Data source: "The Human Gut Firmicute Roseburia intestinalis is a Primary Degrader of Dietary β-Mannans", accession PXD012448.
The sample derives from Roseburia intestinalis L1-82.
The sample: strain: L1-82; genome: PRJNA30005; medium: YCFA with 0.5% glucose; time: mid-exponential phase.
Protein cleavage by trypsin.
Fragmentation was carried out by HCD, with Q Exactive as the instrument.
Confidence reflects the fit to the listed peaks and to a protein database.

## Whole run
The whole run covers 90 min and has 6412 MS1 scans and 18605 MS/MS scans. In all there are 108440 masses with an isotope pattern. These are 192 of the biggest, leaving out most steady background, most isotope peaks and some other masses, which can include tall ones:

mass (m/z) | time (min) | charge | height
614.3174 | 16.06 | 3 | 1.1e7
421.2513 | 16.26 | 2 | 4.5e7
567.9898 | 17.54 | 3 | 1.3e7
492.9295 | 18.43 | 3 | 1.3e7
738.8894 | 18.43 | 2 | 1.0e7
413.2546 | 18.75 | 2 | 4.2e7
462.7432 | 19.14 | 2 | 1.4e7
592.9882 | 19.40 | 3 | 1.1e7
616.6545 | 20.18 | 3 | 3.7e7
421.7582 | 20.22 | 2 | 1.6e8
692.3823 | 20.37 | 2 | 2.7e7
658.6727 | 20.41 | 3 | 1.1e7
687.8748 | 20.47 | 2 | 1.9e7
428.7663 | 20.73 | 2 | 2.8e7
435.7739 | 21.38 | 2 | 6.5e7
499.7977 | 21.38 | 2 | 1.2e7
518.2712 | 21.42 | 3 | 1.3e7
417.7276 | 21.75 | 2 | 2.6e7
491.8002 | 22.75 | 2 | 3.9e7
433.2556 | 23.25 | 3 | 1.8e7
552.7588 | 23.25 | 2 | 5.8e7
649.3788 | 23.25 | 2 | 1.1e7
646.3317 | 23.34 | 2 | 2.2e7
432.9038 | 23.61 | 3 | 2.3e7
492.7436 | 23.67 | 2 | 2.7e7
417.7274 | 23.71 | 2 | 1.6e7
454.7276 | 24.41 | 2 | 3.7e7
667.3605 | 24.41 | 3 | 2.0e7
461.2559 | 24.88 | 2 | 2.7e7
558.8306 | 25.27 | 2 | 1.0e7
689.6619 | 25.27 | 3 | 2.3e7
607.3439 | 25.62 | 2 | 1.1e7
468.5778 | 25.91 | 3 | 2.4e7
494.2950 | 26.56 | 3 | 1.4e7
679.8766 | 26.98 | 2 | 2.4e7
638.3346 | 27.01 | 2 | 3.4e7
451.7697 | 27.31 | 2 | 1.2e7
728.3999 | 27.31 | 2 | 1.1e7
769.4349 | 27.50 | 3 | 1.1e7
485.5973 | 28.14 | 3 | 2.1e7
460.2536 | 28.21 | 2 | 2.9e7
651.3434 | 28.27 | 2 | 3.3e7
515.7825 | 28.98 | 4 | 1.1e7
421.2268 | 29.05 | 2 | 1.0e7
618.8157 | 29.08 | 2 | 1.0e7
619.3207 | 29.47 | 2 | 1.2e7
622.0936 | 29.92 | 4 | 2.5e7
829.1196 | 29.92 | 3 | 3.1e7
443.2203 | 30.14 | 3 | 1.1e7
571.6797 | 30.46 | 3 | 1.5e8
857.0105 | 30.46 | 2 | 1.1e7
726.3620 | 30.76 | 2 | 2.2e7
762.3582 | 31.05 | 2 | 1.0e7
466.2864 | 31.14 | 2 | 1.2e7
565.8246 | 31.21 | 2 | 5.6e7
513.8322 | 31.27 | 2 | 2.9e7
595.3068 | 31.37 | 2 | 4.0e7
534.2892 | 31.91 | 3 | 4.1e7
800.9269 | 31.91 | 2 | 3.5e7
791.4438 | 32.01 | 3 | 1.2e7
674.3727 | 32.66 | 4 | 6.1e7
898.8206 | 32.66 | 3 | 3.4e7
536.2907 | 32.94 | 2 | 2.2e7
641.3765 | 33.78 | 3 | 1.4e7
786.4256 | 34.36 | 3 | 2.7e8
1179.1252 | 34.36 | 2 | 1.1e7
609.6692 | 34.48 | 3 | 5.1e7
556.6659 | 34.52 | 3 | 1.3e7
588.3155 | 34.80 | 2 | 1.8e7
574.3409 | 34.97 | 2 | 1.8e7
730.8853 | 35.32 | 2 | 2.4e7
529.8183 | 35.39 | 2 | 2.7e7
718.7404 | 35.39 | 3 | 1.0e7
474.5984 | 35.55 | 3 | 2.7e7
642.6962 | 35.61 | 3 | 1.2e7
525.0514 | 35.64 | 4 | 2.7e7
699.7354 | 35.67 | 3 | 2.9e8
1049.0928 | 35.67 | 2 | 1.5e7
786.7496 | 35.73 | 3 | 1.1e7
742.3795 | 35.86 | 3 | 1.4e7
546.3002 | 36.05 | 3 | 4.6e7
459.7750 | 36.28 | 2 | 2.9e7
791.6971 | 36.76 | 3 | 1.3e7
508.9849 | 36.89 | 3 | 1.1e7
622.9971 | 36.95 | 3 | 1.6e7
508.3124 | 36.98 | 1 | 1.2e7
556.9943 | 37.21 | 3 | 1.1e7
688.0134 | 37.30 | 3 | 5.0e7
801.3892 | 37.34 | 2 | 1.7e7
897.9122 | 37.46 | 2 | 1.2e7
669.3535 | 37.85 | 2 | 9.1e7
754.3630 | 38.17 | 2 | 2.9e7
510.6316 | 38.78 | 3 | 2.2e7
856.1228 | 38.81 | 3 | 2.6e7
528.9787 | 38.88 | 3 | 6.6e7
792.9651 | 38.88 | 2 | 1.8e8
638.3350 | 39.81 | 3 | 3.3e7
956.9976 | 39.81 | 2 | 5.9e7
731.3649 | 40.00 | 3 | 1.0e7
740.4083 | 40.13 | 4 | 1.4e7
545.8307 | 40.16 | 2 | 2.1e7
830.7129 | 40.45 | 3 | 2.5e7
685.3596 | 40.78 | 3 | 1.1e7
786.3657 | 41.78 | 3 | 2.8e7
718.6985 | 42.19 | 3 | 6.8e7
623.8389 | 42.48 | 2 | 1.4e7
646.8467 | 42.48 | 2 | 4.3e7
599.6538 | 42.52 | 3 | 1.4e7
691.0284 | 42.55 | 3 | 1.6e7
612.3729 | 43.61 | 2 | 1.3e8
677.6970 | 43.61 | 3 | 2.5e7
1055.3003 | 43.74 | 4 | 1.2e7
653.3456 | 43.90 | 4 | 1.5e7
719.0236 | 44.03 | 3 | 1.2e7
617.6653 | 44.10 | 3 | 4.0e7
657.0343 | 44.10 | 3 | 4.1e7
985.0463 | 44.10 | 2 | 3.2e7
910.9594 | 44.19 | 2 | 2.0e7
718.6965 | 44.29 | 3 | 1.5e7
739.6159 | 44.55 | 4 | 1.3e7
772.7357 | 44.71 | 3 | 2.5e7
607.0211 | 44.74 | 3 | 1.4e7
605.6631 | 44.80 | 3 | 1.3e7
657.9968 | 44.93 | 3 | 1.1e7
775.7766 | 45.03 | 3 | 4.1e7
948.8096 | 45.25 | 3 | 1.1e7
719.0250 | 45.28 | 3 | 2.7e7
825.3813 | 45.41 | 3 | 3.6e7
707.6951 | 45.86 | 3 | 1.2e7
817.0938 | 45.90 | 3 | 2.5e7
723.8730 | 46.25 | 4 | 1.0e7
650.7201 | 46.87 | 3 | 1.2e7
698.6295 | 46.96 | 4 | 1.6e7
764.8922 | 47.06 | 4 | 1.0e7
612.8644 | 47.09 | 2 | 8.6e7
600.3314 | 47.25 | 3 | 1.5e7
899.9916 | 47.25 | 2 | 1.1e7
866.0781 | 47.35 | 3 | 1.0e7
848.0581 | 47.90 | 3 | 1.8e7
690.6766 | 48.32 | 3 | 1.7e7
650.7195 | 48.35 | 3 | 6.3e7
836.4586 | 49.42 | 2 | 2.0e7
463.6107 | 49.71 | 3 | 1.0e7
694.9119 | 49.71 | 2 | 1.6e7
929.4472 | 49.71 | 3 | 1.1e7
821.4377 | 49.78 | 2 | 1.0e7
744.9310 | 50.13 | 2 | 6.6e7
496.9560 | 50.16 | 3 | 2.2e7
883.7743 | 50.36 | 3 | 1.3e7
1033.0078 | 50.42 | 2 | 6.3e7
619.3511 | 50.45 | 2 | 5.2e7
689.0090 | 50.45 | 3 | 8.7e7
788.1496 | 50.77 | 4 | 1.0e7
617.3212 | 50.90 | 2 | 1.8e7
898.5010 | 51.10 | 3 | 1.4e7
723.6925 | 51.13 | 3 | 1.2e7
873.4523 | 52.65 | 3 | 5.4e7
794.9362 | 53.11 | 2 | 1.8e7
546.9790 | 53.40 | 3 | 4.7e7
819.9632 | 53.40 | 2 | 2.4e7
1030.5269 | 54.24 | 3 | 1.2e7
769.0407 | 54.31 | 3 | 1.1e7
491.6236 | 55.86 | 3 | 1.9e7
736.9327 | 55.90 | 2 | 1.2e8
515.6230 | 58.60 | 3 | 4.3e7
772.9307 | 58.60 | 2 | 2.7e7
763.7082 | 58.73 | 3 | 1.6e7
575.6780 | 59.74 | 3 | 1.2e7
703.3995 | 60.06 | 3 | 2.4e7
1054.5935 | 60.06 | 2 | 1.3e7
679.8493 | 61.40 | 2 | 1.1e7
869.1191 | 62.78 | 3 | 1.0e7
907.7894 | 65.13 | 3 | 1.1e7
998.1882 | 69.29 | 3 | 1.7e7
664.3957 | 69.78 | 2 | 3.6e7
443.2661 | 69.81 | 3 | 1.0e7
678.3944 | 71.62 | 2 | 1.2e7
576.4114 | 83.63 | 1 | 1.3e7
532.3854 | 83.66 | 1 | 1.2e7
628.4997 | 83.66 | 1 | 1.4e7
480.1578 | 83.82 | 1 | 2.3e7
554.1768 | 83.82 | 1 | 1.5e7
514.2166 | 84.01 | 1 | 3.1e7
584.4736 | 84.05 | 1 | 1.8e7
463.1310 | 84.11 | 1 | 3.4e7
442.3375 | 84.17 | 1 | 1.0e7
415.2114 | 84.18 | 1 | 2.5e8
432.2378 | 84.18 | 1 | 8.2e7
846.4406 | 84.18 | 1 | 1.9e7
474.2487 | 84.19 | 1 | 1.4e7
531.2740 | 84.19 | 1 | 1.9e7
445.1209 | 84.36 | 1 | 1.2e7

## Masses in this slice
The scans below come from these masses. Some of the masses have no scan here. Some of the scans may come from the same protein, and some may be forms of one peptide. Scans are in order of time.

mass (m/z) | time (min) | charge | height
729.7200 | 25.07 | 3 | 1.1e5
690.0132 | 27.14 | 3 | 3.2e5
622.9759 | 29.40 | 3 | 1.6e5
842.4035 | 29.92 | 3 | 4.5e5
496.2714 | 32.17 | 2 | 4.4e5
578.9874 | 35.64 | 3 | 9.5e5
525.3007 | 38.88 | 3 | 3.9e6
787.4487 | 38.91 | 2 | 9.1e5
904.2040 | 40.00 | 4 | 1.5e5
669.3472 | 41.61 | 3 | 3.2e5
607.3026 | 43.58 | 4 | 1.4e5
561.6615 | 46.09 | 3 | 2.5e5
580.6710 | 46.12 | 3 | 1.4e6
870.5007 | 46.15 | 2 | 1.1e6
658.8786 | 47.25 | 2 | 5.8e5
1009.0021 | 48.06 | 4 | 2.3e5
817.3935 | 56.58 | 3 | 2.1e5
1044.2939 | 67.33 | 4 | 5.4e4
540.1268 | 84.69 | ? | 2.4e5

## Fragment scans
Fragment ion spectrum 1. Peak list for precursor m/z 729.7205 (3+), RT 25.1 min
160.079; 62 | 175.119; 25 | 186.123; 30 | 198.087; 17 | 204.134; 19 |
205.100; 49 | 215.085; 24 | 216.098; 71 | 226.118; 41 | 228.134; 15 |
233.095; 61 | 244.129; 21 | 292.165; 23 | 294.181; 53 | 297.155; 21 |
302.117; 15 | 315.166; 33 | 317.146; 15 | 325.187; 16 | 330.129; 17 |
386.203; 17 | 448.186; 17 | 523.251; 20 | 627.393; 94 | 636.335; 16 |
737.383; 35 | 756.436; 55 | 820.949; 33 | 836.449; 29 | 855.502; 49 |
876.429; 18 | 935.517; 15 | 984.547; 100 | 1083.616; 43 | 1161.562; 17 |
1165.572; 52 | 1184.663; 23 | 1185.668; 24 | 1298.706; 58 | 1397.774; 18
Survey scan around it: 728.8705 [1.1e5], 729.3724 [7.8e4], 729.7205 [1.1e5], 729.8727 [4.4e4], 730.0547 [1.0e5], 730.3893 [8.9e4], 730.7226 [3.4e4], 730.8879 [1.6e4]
Fragment ions: {"y1": 175.119, "internal SQ-H2O": 198.087, "a2": 205.100, "b2-H2O": 215.085, "internal SQ": 216.098, "internal ATA-H2O": 226.118, "internal QV": 228.134, "b2": 233.095, "internal ATA": 244.129, "internal SQV-H2O": 297.155, "b3-H2O": 302.117, "internal SQV": 315.166, "internal TSQ": 317.146, "internal PVQ": 325.187, "internal SQVA": 386.203, "b4": 448.186, "y5": 627.393, "y6": 756.436, "y15(2+)": 820.949, "y7": 855.502, "y8": 984.547, "y9": 1083.616, "y10": 1184.663, "y10 13C": 1185.668, "y11": 1298.706, "y12": 1397.774}
Suggested sequence: MTSQVATAVNTVEVEPVQKR [0.99]
Probably mixed in: YKDDVVTINDFK/2 at m/z 728.87, with b2 292.165, y2 294.181, y4 523.251, y5 636.335, y6 737.383, y7 836.449, y8 935.517, y10 1165.572

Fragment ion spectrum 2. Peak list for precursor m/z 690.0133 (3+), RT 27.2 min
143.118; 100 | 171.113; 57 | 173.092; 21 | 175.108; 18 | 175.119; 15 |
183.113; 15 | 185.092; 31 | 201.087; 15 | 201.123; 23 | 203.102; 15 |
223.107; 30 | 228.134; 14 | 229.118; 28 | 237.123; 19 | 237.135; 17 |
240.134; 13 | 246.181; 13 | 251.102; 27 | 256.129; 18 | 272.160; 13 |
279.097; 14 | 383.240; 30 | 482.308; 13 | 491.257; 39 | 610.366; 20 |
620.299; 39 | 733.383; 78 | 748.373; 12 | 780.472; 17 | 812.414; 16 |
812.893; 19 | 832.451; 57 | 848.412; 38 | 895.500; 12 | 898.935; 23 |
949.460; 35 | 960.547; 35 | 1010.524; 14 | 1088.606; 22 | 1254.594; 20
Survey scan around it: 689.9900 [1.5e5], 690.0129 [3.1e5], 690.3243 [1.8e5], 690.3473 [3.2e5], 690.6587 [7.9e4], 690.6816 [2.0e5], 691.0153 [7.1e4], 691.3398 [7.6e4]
Fragment ions: {"a2": 143.118, "b2": 171.113, "internal TA": 173.092, "internal TT-CO": 175.108, "y1": 175.119, "internal VT-H2O": 183.113, "internal TT-H2O": 185.092, "internal AE": 201.087, "internal VT": 201.123, "internal TT": 203.102, "y4-H2O(2+)": 237.123, "internal DY-CO": 251.102, "b3": 272.160, "internal DY": 279.097, "y4": 491.257, "y5": 620.299, "y6": 733.383, "y12(2+)": 748.373, "y13(2+)": 812.893, "y7": 832.451, "y14(2+)": 848.412, "y15(2+)": 898.935, "y16(2+)": 949.460, "y8": 960.547, "y9": 1088.606}
Suggested sequence: AVTTAEEDYQKVLETTNR [0.99]
Probably mixed in: INSYATYDEDDGIQVHVK/3 at m/z 689.66, with b2 228.134, y2 246.181, y3 383.240, y4 482.308, y5 610.366, y7 780.472, y8 895.500, y9 1010.524, y11 1254.594

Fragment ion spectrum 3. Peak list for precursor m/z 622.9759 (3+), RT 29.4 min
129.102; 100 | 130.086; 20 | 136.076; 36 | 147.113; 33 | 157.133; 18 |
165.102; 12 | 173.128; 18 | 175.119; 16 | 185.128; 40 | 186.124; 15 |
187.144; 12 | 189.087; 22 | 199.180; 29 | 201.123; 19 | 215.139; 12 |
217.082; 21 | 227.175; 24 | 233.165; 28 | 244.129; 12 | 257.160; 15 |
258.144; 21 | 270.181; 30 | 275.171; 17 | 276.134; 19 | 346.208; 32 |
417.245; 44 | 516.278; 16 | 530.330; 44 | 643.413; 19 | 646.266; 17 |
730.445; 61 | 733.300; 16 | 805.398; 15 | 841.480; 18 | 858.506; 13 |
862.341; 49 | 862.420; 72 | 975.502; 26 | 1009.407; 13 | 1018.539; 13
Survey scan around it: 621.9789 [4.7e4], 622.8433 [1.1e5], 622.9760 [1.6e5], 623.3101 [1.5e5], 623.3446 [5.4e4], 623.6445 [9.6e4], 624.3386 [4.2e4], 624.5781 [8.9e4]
Fragment ions: {"y1-H2O": 129.102, "y1-NH3": 130.086, "y1": 147.113, "internal LA-CO": 157.133, "internal SL-CO": 173.128, "internal LA": 185.128, "a2": 189.087, "internal LL-CO": 199.180, "internal SL": 201.123, "b2": 217.082, "internal LL": 227.175, "internal DK": 244.129, "y2-H2O": 257.160, "y2-NH3": 258.144, "y2": 275.171, "internal FQ": 276.134, "y3": 346.208, "y4": 417.245, "y5": 530.330, "y6": 643.413, "y7": 730.445, "b7": 733.300, "y8-NH3": 841.480, "y8": 858.506, "b8": 862.341, "b9": 1009.407}
Suggested sequence: SEDKSDAEFQSLLAAQK [0.99]

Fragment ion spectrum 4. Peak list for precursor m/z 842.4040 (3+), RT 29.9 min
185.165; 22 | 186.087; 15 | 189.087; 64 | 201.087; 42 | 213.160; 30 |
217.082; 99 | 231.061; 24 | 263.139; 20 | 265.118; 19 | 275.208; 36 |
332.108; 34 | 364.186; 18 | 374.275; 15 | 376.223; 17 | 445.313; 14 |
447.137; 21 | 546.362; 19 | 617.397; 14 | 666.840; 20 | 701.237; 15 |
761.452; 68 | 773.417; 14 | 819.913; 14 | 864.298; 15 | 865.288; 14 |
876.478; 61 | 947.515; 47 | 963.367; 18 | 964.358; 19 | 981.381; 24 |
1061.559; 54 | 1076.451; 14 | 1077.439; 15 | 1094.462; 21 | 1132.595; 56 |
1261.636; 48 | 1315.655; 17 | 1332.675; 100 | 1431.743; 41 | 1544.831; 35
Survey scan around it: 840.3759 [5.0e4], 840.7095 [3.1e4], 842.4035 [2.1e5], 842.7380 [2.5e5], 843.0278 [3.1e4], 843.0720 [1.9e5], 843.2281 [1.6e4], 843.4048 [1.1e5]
Fragment ions: {"internal VL-CO": 185.165, "internal AN": 186.087, "a2": 189.087, "internal AE": 201.087, "internal VL": 213.160, "b2": 217.082, "internal DD": 231.061, "internal YV": 263.139, "internal TY": 265.118, "y2": 275.208, "b3": 332.108, "internal TYV": 364.186, "y3": 374.275, "internal YVL": 376.223, "y4": 445.313, "b4": 447.137, "y5": 546.362, "y6": 617.397, "y14(2+)": 666.840, "b7-H2O": 701.237, "y8": 761.452, "b8-H2O": 864.298, "b8-NH3": 865.288, "y9": 876.478, "y10": 947.515, "b9-H2O": 963.367, "b9-NH3": 964.358, "b9": 981.381, "y11": 1061.559, "b10-H2O": 1076.451, "b10-NH3": 1077.439, "b10": 1094.462, "y12": 1132.595, "y13": 1261.636, "y14-NH3": 1315.655, "y14": 1332.675, "y15": 1431.743, "y16": 1544.831}
Suggested sequence: TDDDGNTYVLVAEANADGSATAVKK [0.99]

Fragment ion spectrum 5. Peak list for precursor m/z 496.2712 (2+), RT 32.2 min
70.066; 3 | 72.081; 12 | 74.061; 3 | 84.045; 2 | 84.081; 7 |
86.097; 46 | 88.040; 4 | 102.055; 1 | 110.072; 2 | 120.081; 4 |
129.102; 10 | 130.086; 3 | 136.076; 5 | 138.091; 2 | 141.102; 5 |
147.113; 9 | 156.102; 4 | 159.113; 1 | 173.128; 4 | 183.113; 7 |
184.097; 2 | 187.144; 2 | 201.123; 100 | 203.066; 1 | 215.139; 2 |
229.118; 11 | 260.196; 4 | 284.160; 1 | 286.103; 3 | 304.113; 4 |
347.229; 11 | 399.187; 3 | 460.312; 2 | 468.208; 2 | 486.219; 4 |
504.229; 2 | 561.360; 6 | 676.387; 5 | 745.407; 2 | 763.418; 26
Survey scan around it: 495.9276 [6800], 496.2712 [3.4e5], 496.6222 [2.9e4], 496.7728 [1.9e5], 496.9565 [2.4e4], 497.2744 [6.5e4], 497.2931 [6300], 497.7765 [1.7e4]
Fragment ions: {"immonium T": 74.061, "immonium K-NH3": 84.081, "immonium L/I": 86.097, "a1": 88.040, "y1-H2O": 129.102, "y1-NH3": 130.086, "y1": 147.113, "internal TI-CO": 187.144, "a2": 201.123, "internal SD": 203.066, "internal TI": 215.139, "b2": 229.118, "y2": 260.196, "internal SDT-H2O": 286.103, "internal SDT": 304.113, "y3": 347.229, "y4": 460.312, "y5": 561.360, "y6": 676.387, "y7-H2O": 745.407, "y7": 763.418}
Suggested sequence: DLSDTISLK [0.99]

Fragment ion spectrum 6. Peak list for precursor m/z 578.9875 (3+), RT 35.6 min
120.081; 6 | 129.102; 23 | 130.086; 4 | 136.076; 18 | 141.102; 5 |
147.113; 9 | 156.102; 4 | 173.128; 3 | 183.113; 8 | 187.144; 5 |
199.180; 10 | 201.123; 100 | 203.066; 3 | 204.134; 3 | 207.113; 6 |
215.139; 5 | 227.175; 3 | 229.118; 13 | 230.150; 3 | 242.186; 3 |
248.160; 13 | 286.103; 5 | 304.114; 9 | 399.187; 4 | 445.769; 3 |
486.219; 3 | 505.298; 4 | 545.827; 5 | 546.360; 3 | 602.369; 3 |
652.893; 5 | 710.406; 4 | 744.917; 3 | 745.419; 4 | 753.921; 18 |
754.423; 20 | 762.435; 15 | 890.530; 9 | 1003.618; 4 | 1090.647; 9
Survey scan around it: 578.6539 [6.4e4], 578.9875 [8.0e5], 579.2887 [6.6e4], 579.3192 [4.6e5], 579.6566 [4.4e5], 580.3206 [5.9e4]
Against scan 5, this peptide measures about 743.41 Da heavier. Recurring here: that scan's b2 and y1. Shifted by that mass: that scan's y2 to 1003.618 (y10 here), y3 to 1090.647 (y11 here).
Fragment ions: {"y1-H2O": 129.102, "y1-NH3": 130.086, "y1": 147.113, "internal TI-CO": 187.144, "a2": 201.123, "internal SD": 203.066, "internal TI": 215.139, "b2": 229.118, "y2-H2O": 230.150, "internal LK": 242.186, "y2": 248.160, "internal SDT-H2O": 286.103, "internal SDT": 304.114, "y9(2+)": 445.769, "y5": 505.298, "y11(2+)": 545.827, "y12(2+)": 602.369, "y13(2+)": 652.893, "y14(2+)": 710.406, "y15-H2O(2+)": 744.917, "y15-H2O(2+) 13C": 745.419, "y15(2+)": 753.921, "y15(2+) 13C": 754.423, "y8": 762.435, "y9": 890.530, "y10": 1003.618, "y11": 1090.647}
Suggested sequence: DLSDTISLKGTVSGITK [0.99]

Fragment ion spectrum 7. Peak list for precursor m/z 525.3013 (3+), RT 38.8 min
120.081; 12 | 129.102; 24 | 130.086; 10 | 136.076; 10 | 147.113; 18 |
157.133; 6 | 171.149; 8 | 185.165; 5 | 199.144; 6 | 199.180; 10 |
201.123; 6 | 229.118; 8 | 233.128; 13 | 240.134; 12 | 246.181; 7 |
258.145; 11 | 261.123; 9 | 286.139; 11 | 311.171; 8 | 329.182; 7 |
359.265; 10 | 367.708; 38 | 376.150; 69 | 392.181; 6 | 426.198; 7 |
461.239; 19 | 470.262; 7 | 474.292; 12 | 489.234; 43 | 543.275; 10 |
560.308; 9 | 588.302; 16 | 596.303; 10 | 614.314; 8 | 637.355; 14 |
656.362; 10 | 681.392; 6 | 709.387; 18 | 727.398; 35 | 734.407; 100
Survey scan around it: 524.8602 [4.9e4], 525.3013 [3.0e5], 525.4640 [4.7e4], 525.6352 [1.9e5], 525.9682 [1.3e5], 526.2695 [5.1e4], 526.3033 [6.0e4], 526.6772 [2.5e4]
Fragment ions: {"y1-H2O": 129.102, "y1-NH3": 130.086, "immonium Y": 136.076, "y1": 147.113, "internal EV-CO": 201.123, "internal EV": 229.118, "internal PY-CO": 233.128, "b2-H2O": 240.134, "y2": 246.181, "b2": 258.145, "internal PY": 261.123, "internal GEV": 286.139, "y3": 359.265, "y6(2+)": 367.708, "internal PYD": 376.150, "internal YDL": 392.181, "b4-H2O": 426.198, "y4": 474.292, "internal IPYD": 489.234, "b5": 543.275, "internal PYDLV": 588.302, "y5": 637.355, "b6": 656.362, "b7-H2O": 709.387, "b7": 727.398, "y6": 734.407}
Suggested sequence: EKGEVLAIPYDLVK [0.99]

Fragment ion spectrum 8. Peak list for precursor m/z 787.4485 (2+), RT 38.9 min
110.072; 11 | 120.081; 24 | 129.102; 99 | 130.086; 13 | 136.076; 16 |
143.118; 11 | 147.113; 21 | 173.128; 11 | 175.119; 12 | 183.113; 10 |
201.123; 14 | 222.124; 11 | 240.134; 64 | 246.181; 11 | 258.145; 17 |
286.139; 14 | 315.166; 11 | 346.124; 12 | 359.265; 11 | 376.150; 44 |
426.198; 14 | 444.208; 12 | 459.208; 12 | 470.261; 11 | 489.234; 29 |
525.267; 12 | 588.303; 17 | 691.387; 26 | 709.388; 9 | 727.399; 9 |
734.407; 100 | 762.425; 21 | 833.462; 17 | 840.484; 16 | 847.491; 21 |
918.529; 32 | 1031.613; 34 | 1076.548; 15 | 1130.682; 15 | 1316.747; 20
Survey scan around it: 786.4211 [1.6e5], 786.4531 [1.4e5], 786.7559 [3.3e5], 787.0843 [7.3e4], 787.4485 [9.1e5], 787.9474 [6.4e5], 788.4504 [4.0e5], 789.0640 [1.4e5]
Same neutral mass as scan 7, in a different charge state and at about the same time. Shared peaks include that scan's b2, b7, y1, y2, y3 and y6.
Fragment ions: {"y1-H2O": 129.102, "y1-NH3": 130.086, "immonium Y": 136.076, "y1": 147.113, "b2-H2O": 240.134, "y2": 246.181, "b2": 258.145, "internal GEV": 286.139, "b3": 315.166, "y3": 359.265, "internal PYD": 376.150, "b4-H2O": 426.198, "b4": 444.208, "internal IPYD": 489.234, "b5-H2O": 525.267, "internal PYDLV": 588.303, "b7-H2O": 709.388, "b7": 727.399, "y6": 734.407, "b8": 840.484, "y7": 847.491, "y8": 918.529, "y9": 1031.613, "y10": 1130.682, "y12": 1316.747}
Suggested sequence: EKGEVLAIPYDLVK [0.99]
Probably mixed in: ISEEIGKTPVQVNEAAGFVVNR/3 at m/z 786.42, with y1 175.119, b2 201.123, b4 459.208, y6 691.387, y7 762.425, y8 833.462, y10 1076.548

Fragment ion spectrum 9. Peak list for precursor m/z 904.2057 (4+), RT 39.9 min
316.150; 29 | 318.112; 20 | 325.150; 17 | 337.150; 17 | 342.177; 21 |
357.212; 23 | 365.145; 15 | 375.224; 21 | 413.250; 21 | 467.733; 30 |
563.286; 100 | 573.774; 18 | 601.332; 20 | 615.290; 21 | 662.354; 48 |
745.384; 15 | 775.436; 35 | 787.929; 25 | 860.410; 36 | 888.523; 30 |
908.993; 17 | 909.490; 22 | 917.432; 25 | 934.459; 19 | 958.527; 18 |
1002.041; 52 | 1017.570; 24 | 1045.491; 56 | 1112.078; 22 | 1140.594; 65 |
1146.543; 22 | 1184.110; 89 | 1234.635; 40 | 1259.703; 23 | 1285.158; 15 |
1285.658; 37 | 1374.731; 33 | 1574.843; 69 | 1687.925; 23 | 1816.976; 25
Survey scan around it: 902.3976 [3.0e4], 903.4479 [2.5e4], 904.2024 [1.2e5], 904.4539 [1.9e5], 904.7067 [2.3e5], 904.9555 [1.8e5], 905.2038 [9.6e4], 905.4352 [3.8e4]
Fragment ions: {"internal SVE": 316.150, "internal GME": 318.112, "y3-H2O": 357.212, "internal SGGY": 365.145, "y3": 375.224, "b4": 413.250, "y5": 563.286, "b12(2+)": 573.774, "b6": 601.332, "b13-H2O(2+)": 615.290, "y6": 662.354, "b8": 745.384, "y7": 775.436, "y14(2+)": 787.929, "b9": 860.410, "y8": 888.523, "y16(2+)": 908.993, "y16(2+) 13C": 909.490, "b10": 917.432, "y17(2+)": 958.527, "y18(2+)": 1002.041, "y9": 1017.570, "b11": 1045.491, "y20(2+)": 1112.078, "y21(2+)": 1140.594, "b12": 1146.543, "y22(2+)": 1184.110, "y23(2+)": 1234.635, "y11": 1259.703, "y24(2+)": 1285.158, "y24(2+) 13C": 1285.658, "y12": 1374.731, "y14": 1574.843, "y15": 1687.925, "y16": 1816.976}
Suggested sequence: VKGQSTGSDGQTTSGGYSVEISLDNKELLVGMEVK [0.99]

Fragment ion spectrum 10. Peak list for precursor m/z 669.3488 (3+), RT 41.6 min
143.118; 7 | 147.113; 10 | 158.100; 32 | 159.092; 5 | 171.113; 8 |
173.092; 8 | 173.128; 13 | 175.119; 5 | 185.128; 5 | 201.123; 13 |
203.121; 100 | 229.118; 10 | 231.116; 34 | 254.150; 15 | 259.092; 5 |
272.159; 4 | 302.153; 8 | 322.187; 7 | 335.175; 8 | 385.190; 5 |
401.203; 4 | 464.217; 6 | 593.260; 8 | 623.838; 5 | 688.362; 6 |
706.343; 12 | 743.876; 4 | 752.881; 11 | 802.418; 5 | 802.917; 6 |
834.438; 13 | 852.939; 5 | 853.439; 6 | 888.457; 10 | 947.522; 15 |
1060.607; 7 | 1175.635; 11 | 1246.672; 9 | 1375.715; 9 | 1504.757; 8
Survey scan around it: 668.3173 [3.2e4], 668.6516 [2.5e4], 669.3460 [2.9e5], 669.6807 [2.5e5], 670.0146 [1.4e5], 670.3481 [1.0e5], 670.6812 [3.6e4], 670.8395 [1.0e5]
Fragment ions: {"internal VA-CO": 143.118, "y1": 147.113, "internal VA": 171.113, "internal AT": 173.092, "internal TV-CO": 173.128, "internal TV": 201.123, "a2": 203.121, "internal VE": 229.118, "b2": 231.116, "internal VAT-H2O": 254.150, "internal EE": 259.092, "internal VAT": 272.159, "b3": 302.153, "y3": 335.175, "b4-H2O": 385.190, "internal ATVE": 401.203, "y4": 464.217, "y5": 593.260, "y11(2+)": 623.838, "y12(2+)": 688.362, "y6": 706.343, "y13-H2O(2+)": 743.876, "y13(2+)": 752.881, "y14(2+)": 802.418, "y14(2+) 13C": 802.917, "y7": 834.438, "y15(2+)": 852.939, "y15(2+) 13C": 853.439, "y16(2+)": 888.457, "y8": 947.522, "y9": 1060.607, "y10": 1175.635, "y11": 1246.672, "y12": 1375.715, "y13": 1504.757}
Suggested sequence: MVATVEEADILKIEEGMK [0.99]

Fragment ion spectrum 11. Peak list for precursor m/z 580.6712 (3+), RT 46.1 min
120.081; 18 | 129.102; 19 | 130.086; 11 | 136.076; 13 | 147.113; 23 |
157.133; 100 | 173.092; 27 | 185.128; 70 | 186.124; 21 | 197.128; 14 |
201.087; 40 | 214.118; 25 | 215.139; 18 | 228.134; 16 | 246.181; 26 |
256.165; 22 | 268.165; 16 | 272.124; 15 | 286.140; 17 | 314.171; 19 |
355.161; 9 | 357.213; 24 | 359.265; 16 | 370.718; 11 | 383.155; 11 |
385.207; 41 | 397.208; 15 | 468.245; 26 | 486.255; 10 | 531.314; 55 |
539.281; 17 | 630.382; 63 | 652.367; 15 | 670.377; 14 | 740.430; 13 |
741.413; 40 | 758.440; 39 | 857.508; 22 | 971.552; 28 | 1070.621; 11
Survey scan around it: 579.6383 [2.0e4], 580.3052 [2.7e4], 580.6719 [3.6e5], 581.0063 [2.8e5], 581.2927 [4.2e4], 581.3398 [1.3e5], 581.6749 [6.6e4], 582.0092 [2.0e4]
Fragment ions: {"y1-H2O": 129.102, "y1-NH3": 130.086, "y1": 147.113, "a2": 157.133, "internal TA": 173.092, "b2": 185.128, "internal VN-CO": 186.124, "internal IT-H2O": 197.128, "internal AE": 201.087, "internal VN": 214.118, "internal IT": 215.139, "internal VQ": 228.134, "y2": 246.181, "b3": 256.165, "internal VGD": 272.124, "internal GDI": 286.140, "internal LAE": 314.171, "a4": 357.213, "y3": 359.265, "y7-H2O(2+)": 370.718, "b4": 385.207, "y5": 531.314, "y6": 630.382, "b7-H2O": 652.367, "b7": 670.377, "y7-H2O": 740.430, "y7-NH3": 741.413, "y7": 758.440, "y8": 857.508, "y9": 971.552, "y10": 1070.621}
Suggested sequence: ALAEITAVNVQVGDIVK [0.98]

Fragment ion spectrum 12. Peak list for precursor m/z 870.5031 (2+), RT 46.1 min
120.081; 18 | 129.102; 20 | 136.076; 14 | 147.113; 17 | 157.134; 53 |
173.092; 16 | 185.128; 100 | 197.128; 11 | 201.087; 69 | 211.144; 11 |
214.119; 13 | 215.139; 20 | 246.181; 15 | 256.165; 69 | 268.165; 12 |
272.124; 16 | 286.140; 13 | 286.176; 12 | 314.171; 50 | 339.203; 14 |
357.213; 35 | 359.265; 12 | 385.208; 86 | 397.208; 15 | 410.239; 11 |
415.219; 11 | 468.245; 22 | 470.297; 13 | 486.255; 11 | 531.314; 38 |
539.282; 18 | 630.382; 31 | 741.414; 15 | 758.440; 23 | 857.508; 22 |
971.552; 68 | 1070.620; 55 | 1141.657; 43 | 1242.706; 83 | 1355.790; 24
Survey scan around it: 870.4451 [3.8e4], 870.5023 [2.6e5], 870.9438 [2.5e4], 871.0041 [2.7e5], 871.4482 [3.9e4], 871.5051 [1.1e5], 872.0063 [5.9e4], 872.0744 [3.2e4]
The same neutral mass as scan 11, in a different charge state and at about the same time. Shared peaks include that scan's y2, y3, y5, y6, y7, y8, y9 and y10.
Fragment ions: {"y1-H2O": 129.102, "y1": 147.113, "a2": 157.134, "internal TA": 173.092, "b2": 185.128, "internal IT-H2O": 197.128, "internal AE": 201.087, "internal VN": 214.119, "internal IT": 215.139, "y2": 246.181, "b3": 256.165, "internal ITA-H2O": 268.165, "internal VGD": 272.124, "internal GDI": 286.140, "internal ITA": 286.176, "internal LAE": 314.171, "a4": 357.213, "y3": 359.265, "b4": 385.208, "internal AEIT": 415.219, "y5": 531.314, "y6": 630.382, "y7-NH3": 741.414, "y7": 758.440, "y8": 857.508, "y9": 971.552, "y10": 1070.620, "y11": 1141.657, "y12": 1242.706, "y13": 1355.790}
Suggested sequence: ALAEITAVNVQVGDIVK [0.99]

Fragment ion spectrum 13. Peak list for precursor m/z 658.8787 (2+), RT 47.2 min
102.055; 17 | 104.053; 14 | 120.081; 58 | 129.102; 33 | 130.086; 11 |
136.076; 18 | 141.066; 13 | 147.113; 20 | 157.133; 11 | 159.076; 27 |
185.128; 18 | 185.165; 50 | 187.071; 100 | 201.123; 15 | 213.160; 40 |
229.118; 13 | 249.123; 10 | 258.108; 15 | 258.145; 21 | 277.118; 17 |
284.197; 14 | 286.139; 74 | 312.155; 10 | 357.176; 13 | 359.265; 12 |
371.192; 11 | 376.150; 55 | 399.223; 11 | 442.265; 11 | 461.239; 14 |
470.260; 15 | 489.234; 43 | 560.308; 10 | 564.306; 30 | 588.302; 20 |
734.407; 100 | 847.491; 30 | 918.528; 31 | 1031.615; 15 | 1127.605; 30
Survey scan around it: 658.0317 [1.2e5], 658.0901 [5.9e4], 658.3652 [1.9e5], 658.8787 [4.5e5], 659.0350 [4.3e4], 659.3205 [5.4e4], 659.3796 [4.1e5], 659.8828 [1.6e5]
Compared with scan 7, this peptide measures about 257.14 Da lighter. Recurring here: scan 7's y1, y3 and y6. Shifted by that mass: scan 7's b5 to 286.139 (b3 here), b6 to 399.223 (b4 here), b7 to 470.260 (b5 here).
Fragment ions: {"immonium E": 102.055, "y1-H2O": 129.102, "y1-NH3": 130.086, "immonium Y": 136.076, "y1": 147.113, "internal LA-CO": 157.133, "a2": 159.076, "internal LA": 185.128, "internal VL-CO": 185.165, "b2": 187.071, "internal EV-CO": 201.123, "internal VL": 213.160, "internal EV": 229.118, "a3": 258.145, "internal VLA": 284.197, "b3": 286.139, "y3": 359.265, "internal PYD": 376.150, "b4": 399.223, "a5": 442.265, "b5": 470.260, "internal IPYD": 489.234, "internal PYDLV": 588.302, "y6": 734.407, "y7": 847.491, "y8": 918.528, "y9": 1031.615}
Suggested sequence: GEVLAIPYDLVK [0.99]

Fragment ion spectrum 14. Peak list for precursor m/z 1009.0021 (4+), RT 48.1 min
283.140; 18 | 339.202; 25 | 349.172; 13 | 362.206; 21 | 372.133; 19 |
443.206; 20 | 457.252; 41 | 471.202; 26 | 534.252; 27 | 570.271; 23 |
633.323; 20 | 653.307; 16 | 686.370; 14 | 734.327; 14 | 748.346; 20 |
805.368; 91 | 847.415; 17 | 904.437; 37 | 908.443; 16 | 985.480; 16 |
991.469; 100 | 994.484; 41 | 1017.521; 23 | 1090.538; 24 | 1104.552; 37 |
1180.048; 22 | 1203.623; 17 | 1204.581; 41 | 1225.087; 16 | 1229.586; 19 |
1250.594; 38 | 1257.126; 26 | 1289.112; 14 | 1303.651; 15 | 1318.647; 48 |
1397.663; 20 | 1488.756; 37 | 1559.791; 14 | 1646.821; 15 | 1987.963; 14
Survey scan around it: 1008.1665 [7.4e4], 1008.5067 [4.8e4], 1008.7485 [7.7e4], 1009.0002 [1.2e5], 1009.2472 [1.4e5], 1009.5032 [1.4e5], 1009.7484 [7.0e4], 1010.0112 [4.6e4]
Fragment ions: {"b3-H2O": 339.202, "y3": 349.172, "internal PC[Carbamidomethyl]GG": 372.133, "internal PC[Carbamidomethyl]GGV": 471.202, "y5": 534.252, "internal PC[Carbamidomethyl]GGVV": 570.271, "y6": 633.323, "b6": 686.370, "y7": 748.346, "y8": 805.368, "y9": 904.437, "b15(2+)": 908.443, "b17-H2O(2+)": 985.480, "y10": 991.469, "b17(2+)": 994.484, "y11": 1090.538, "b21(2+)": 1180.048, "y12": 1204.581, "b22(2+)": 1229.586, "y13": 1303.651, "b17": 1987.963}
Suggested sequence: DKLTDLKEQLEDC[Carbamidomethyl]NITAPC[Carbamidomethyl]GGVVTAVNVSVGDVNADSK with an M+1 precursor [0.90]

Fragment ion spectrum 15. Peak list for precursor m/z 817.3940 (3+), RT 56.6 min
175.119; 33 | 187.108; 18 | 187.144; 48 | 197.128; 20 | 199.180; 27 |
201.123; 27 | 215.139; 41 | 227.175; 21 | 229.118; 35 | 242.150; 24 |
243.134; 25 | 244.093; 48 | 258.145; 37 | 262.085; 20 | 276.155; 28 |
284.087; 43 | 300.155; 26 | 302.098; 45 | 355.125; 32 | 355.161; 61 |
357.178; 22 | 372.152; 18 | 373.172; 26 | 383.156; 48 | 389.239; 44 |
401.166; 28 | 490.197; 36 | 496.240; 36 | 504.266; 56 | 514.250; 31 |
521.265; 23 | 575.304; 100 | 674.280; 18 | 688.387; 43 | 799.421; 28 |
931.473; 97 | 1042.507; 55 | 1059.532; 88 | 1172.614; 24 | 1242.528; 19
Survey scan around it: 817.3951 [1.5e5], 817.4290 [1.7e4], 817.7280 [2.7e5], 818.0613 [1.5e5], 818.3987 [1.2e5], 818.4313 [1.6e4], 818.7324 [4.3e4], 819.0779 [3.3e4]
Fragment ions: {"internal TL-CO": 187.144, "internal TL-H2O": 197.128, "internal LD-CO": 201.123, "internal TL": 215.139, "internal LD": 229.118, "internal IQ": 242.150, "internal LE": 243.134, "internal QD": 244.093, "y2-H2O": 258.145, "internal C[Carbamidomethyl]T": 262.085, "y2": 276.155, "b3-H2O": 284.087, "internal IAD": 300.155, "b3": 302.098, "internal IQD": 357.178, "internal QDQ": 372.152, "a4": 373.172, "b4-H2O": 383.156, "y3": 389.239, "b4": 401.166, "internal C[Carbamidomethyl]TLD": 490.197, "b5-H2O": 496.240, "y4": 504.266, "b5": 514.250, "y9-H2O(2+)": 521.265, "y5": 575.304, "b6": 674.280, "y6": 688.387, "y7-NH3": 799.421, "y8": 931.473, "y9-NH3": 1042.507, "y9": 1059.532, "y10": 1172.614}
Suggested sequence: EGDVLC[Carbamidomethyl]TLDSSTIQDQIADLEK [0.99]

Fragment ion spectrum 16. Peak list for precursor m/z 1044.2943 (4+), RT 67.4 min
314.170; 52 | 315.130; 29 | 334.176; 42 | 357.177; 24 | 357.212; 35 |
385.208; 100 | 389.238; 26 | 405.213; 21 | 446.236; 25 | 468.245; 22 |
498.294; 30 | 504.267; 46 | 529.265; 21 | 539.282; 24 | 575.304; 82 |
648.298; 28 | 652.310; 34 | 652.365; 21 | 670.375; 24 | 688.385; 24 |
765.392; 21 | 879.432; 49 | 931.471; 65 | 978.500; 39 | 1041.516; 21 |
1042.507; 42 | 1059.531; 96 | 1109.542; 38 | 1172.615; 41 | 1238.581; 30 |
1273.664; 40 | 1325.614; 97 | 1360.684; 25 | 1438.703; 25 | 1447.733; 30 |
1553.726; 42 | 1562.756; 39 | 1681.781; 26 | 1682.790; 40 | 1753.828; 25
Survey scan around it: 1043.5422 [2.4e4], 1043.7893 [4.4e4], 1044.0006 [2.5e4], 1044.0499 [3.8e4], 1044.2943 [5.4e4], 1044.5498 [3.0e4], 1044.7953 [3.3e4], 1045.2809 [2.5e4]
Fragment ions: {"internal LAE": 314.170, "internal IQD": 357.177, "a4": 357.212, "b4": 385.208, "y3": 389.238, "b5": 498.294, "y4": 504.267, "y5": 575.304, "b7-H2O": 652.365, "b7": 670.375, "y6": 688.385, "y8": 931.471, "y9-H2O": 1041.516, "y9-NH3": 1042.507, "y9": 1059.531, "y10": 1172.615, "y11": 1273.664, "y12": 1360.684, "y13": 1447.733, "y14": 1562.756}
Suggested sequence: ALAEITAVNVQVGDIVKEGDVLC[Carbamidomethyl]TLDSSTIQDQIADLEK with an M+3 precursor [0.80]; alternatively ALAEITAVN[Deamidated]VQVGDIVKEGDVLC[Carbamidomethyl]TLDSSTIQDQIADLEK with an M+2 precursor [0.05]
Deamidation and a 13C precursor both add about 1 Da.

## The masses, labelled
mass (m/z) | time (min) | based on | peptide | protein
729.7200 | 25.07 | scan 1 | MTSQVATAVNTVEVEPVQKR | Efflux system component YknX (C7GAC9)
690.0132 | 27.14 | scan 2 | AVTTAEEDYQKVLETTNR | Efflux system component YknX (C7GAC9)
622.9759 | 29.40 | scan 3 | SEDKSDAEFQSLLAAQK | Efflux system component YknX (C7GAC9)
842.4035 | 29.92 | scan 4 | TDDDGNTYVLVAEANADGSATAVKK | Efflux system component YknX (C7GAC9)
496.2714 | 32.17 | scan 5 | DLSDTISLK | Efflux system component YknX (C7GAC9)
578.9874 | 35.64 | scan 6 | DLSDTISLKGTVSGITK | Efflux system component YknX (C7GAC9)
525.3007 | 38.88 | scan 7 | EKGEVLAIPYDLVK | Efflux system component YknX (C7GAC9)
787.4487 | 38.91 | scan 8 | EKGEVLAIPYDLVK | Efflux system component YknX (C7GAC9)
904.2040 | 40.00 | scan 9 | VKGQSTGSDGQTTSGGYSVEISLDNKELLVGMEVK | Efflux system component YknX (C7GAC9)
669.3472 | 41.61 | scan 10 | MVATVEEADILKIEEGMK | Efflux system component YknX (C7GAC9)
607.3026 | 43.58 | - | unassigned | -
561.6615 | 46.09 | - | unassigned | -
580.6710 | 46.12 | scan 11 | ALAEITAVNVQVGDIVK | Efflux system component YknX (C7GAC9)
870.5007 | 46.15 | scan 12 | ALAEITAVNVQVGDIVK | Efflux system component YknX (C7GAC9)
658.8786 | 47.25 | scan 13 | GEVLAIPYDLVK | Efflux system component YknX (C7GAC9)
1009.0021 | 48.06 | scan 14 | DKLTDLKEQLEDC[Carbamidomethyl]NITAPC[Carbamidomethyl]GGVVTAVNVSVGDVNADSK with an M+1 precursor | Efflux system component YknX (C7GAC9)
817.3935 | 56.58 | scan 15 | EGDVLC[Carbamidomethyl]TLDSSTIQDQIADLEK | Efflux system component YknX (C7GAC9)
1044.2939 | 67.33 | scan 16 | ALAEITAVNVQVGDIVKEGDVLC[Carbamidomethyl]TLDSSTIQDQIADLEK with an M+3 precursor (uncertain) | Efflux system component YknX (C7GAC9)
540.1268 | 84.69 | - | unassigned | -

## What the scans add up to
- Scans 1, 2, 3, 4, 5, 6, 7, 8, 9, 10, 11, 12, 13, 14, 15 and 16: 14 peptides of Efflux system component YknX (yknX_2, C7GAC9). These scans cover residues 36-72, 79-117, 172-206, 229-266, 280-297, 320-354 and 361-399 of its 472 residues.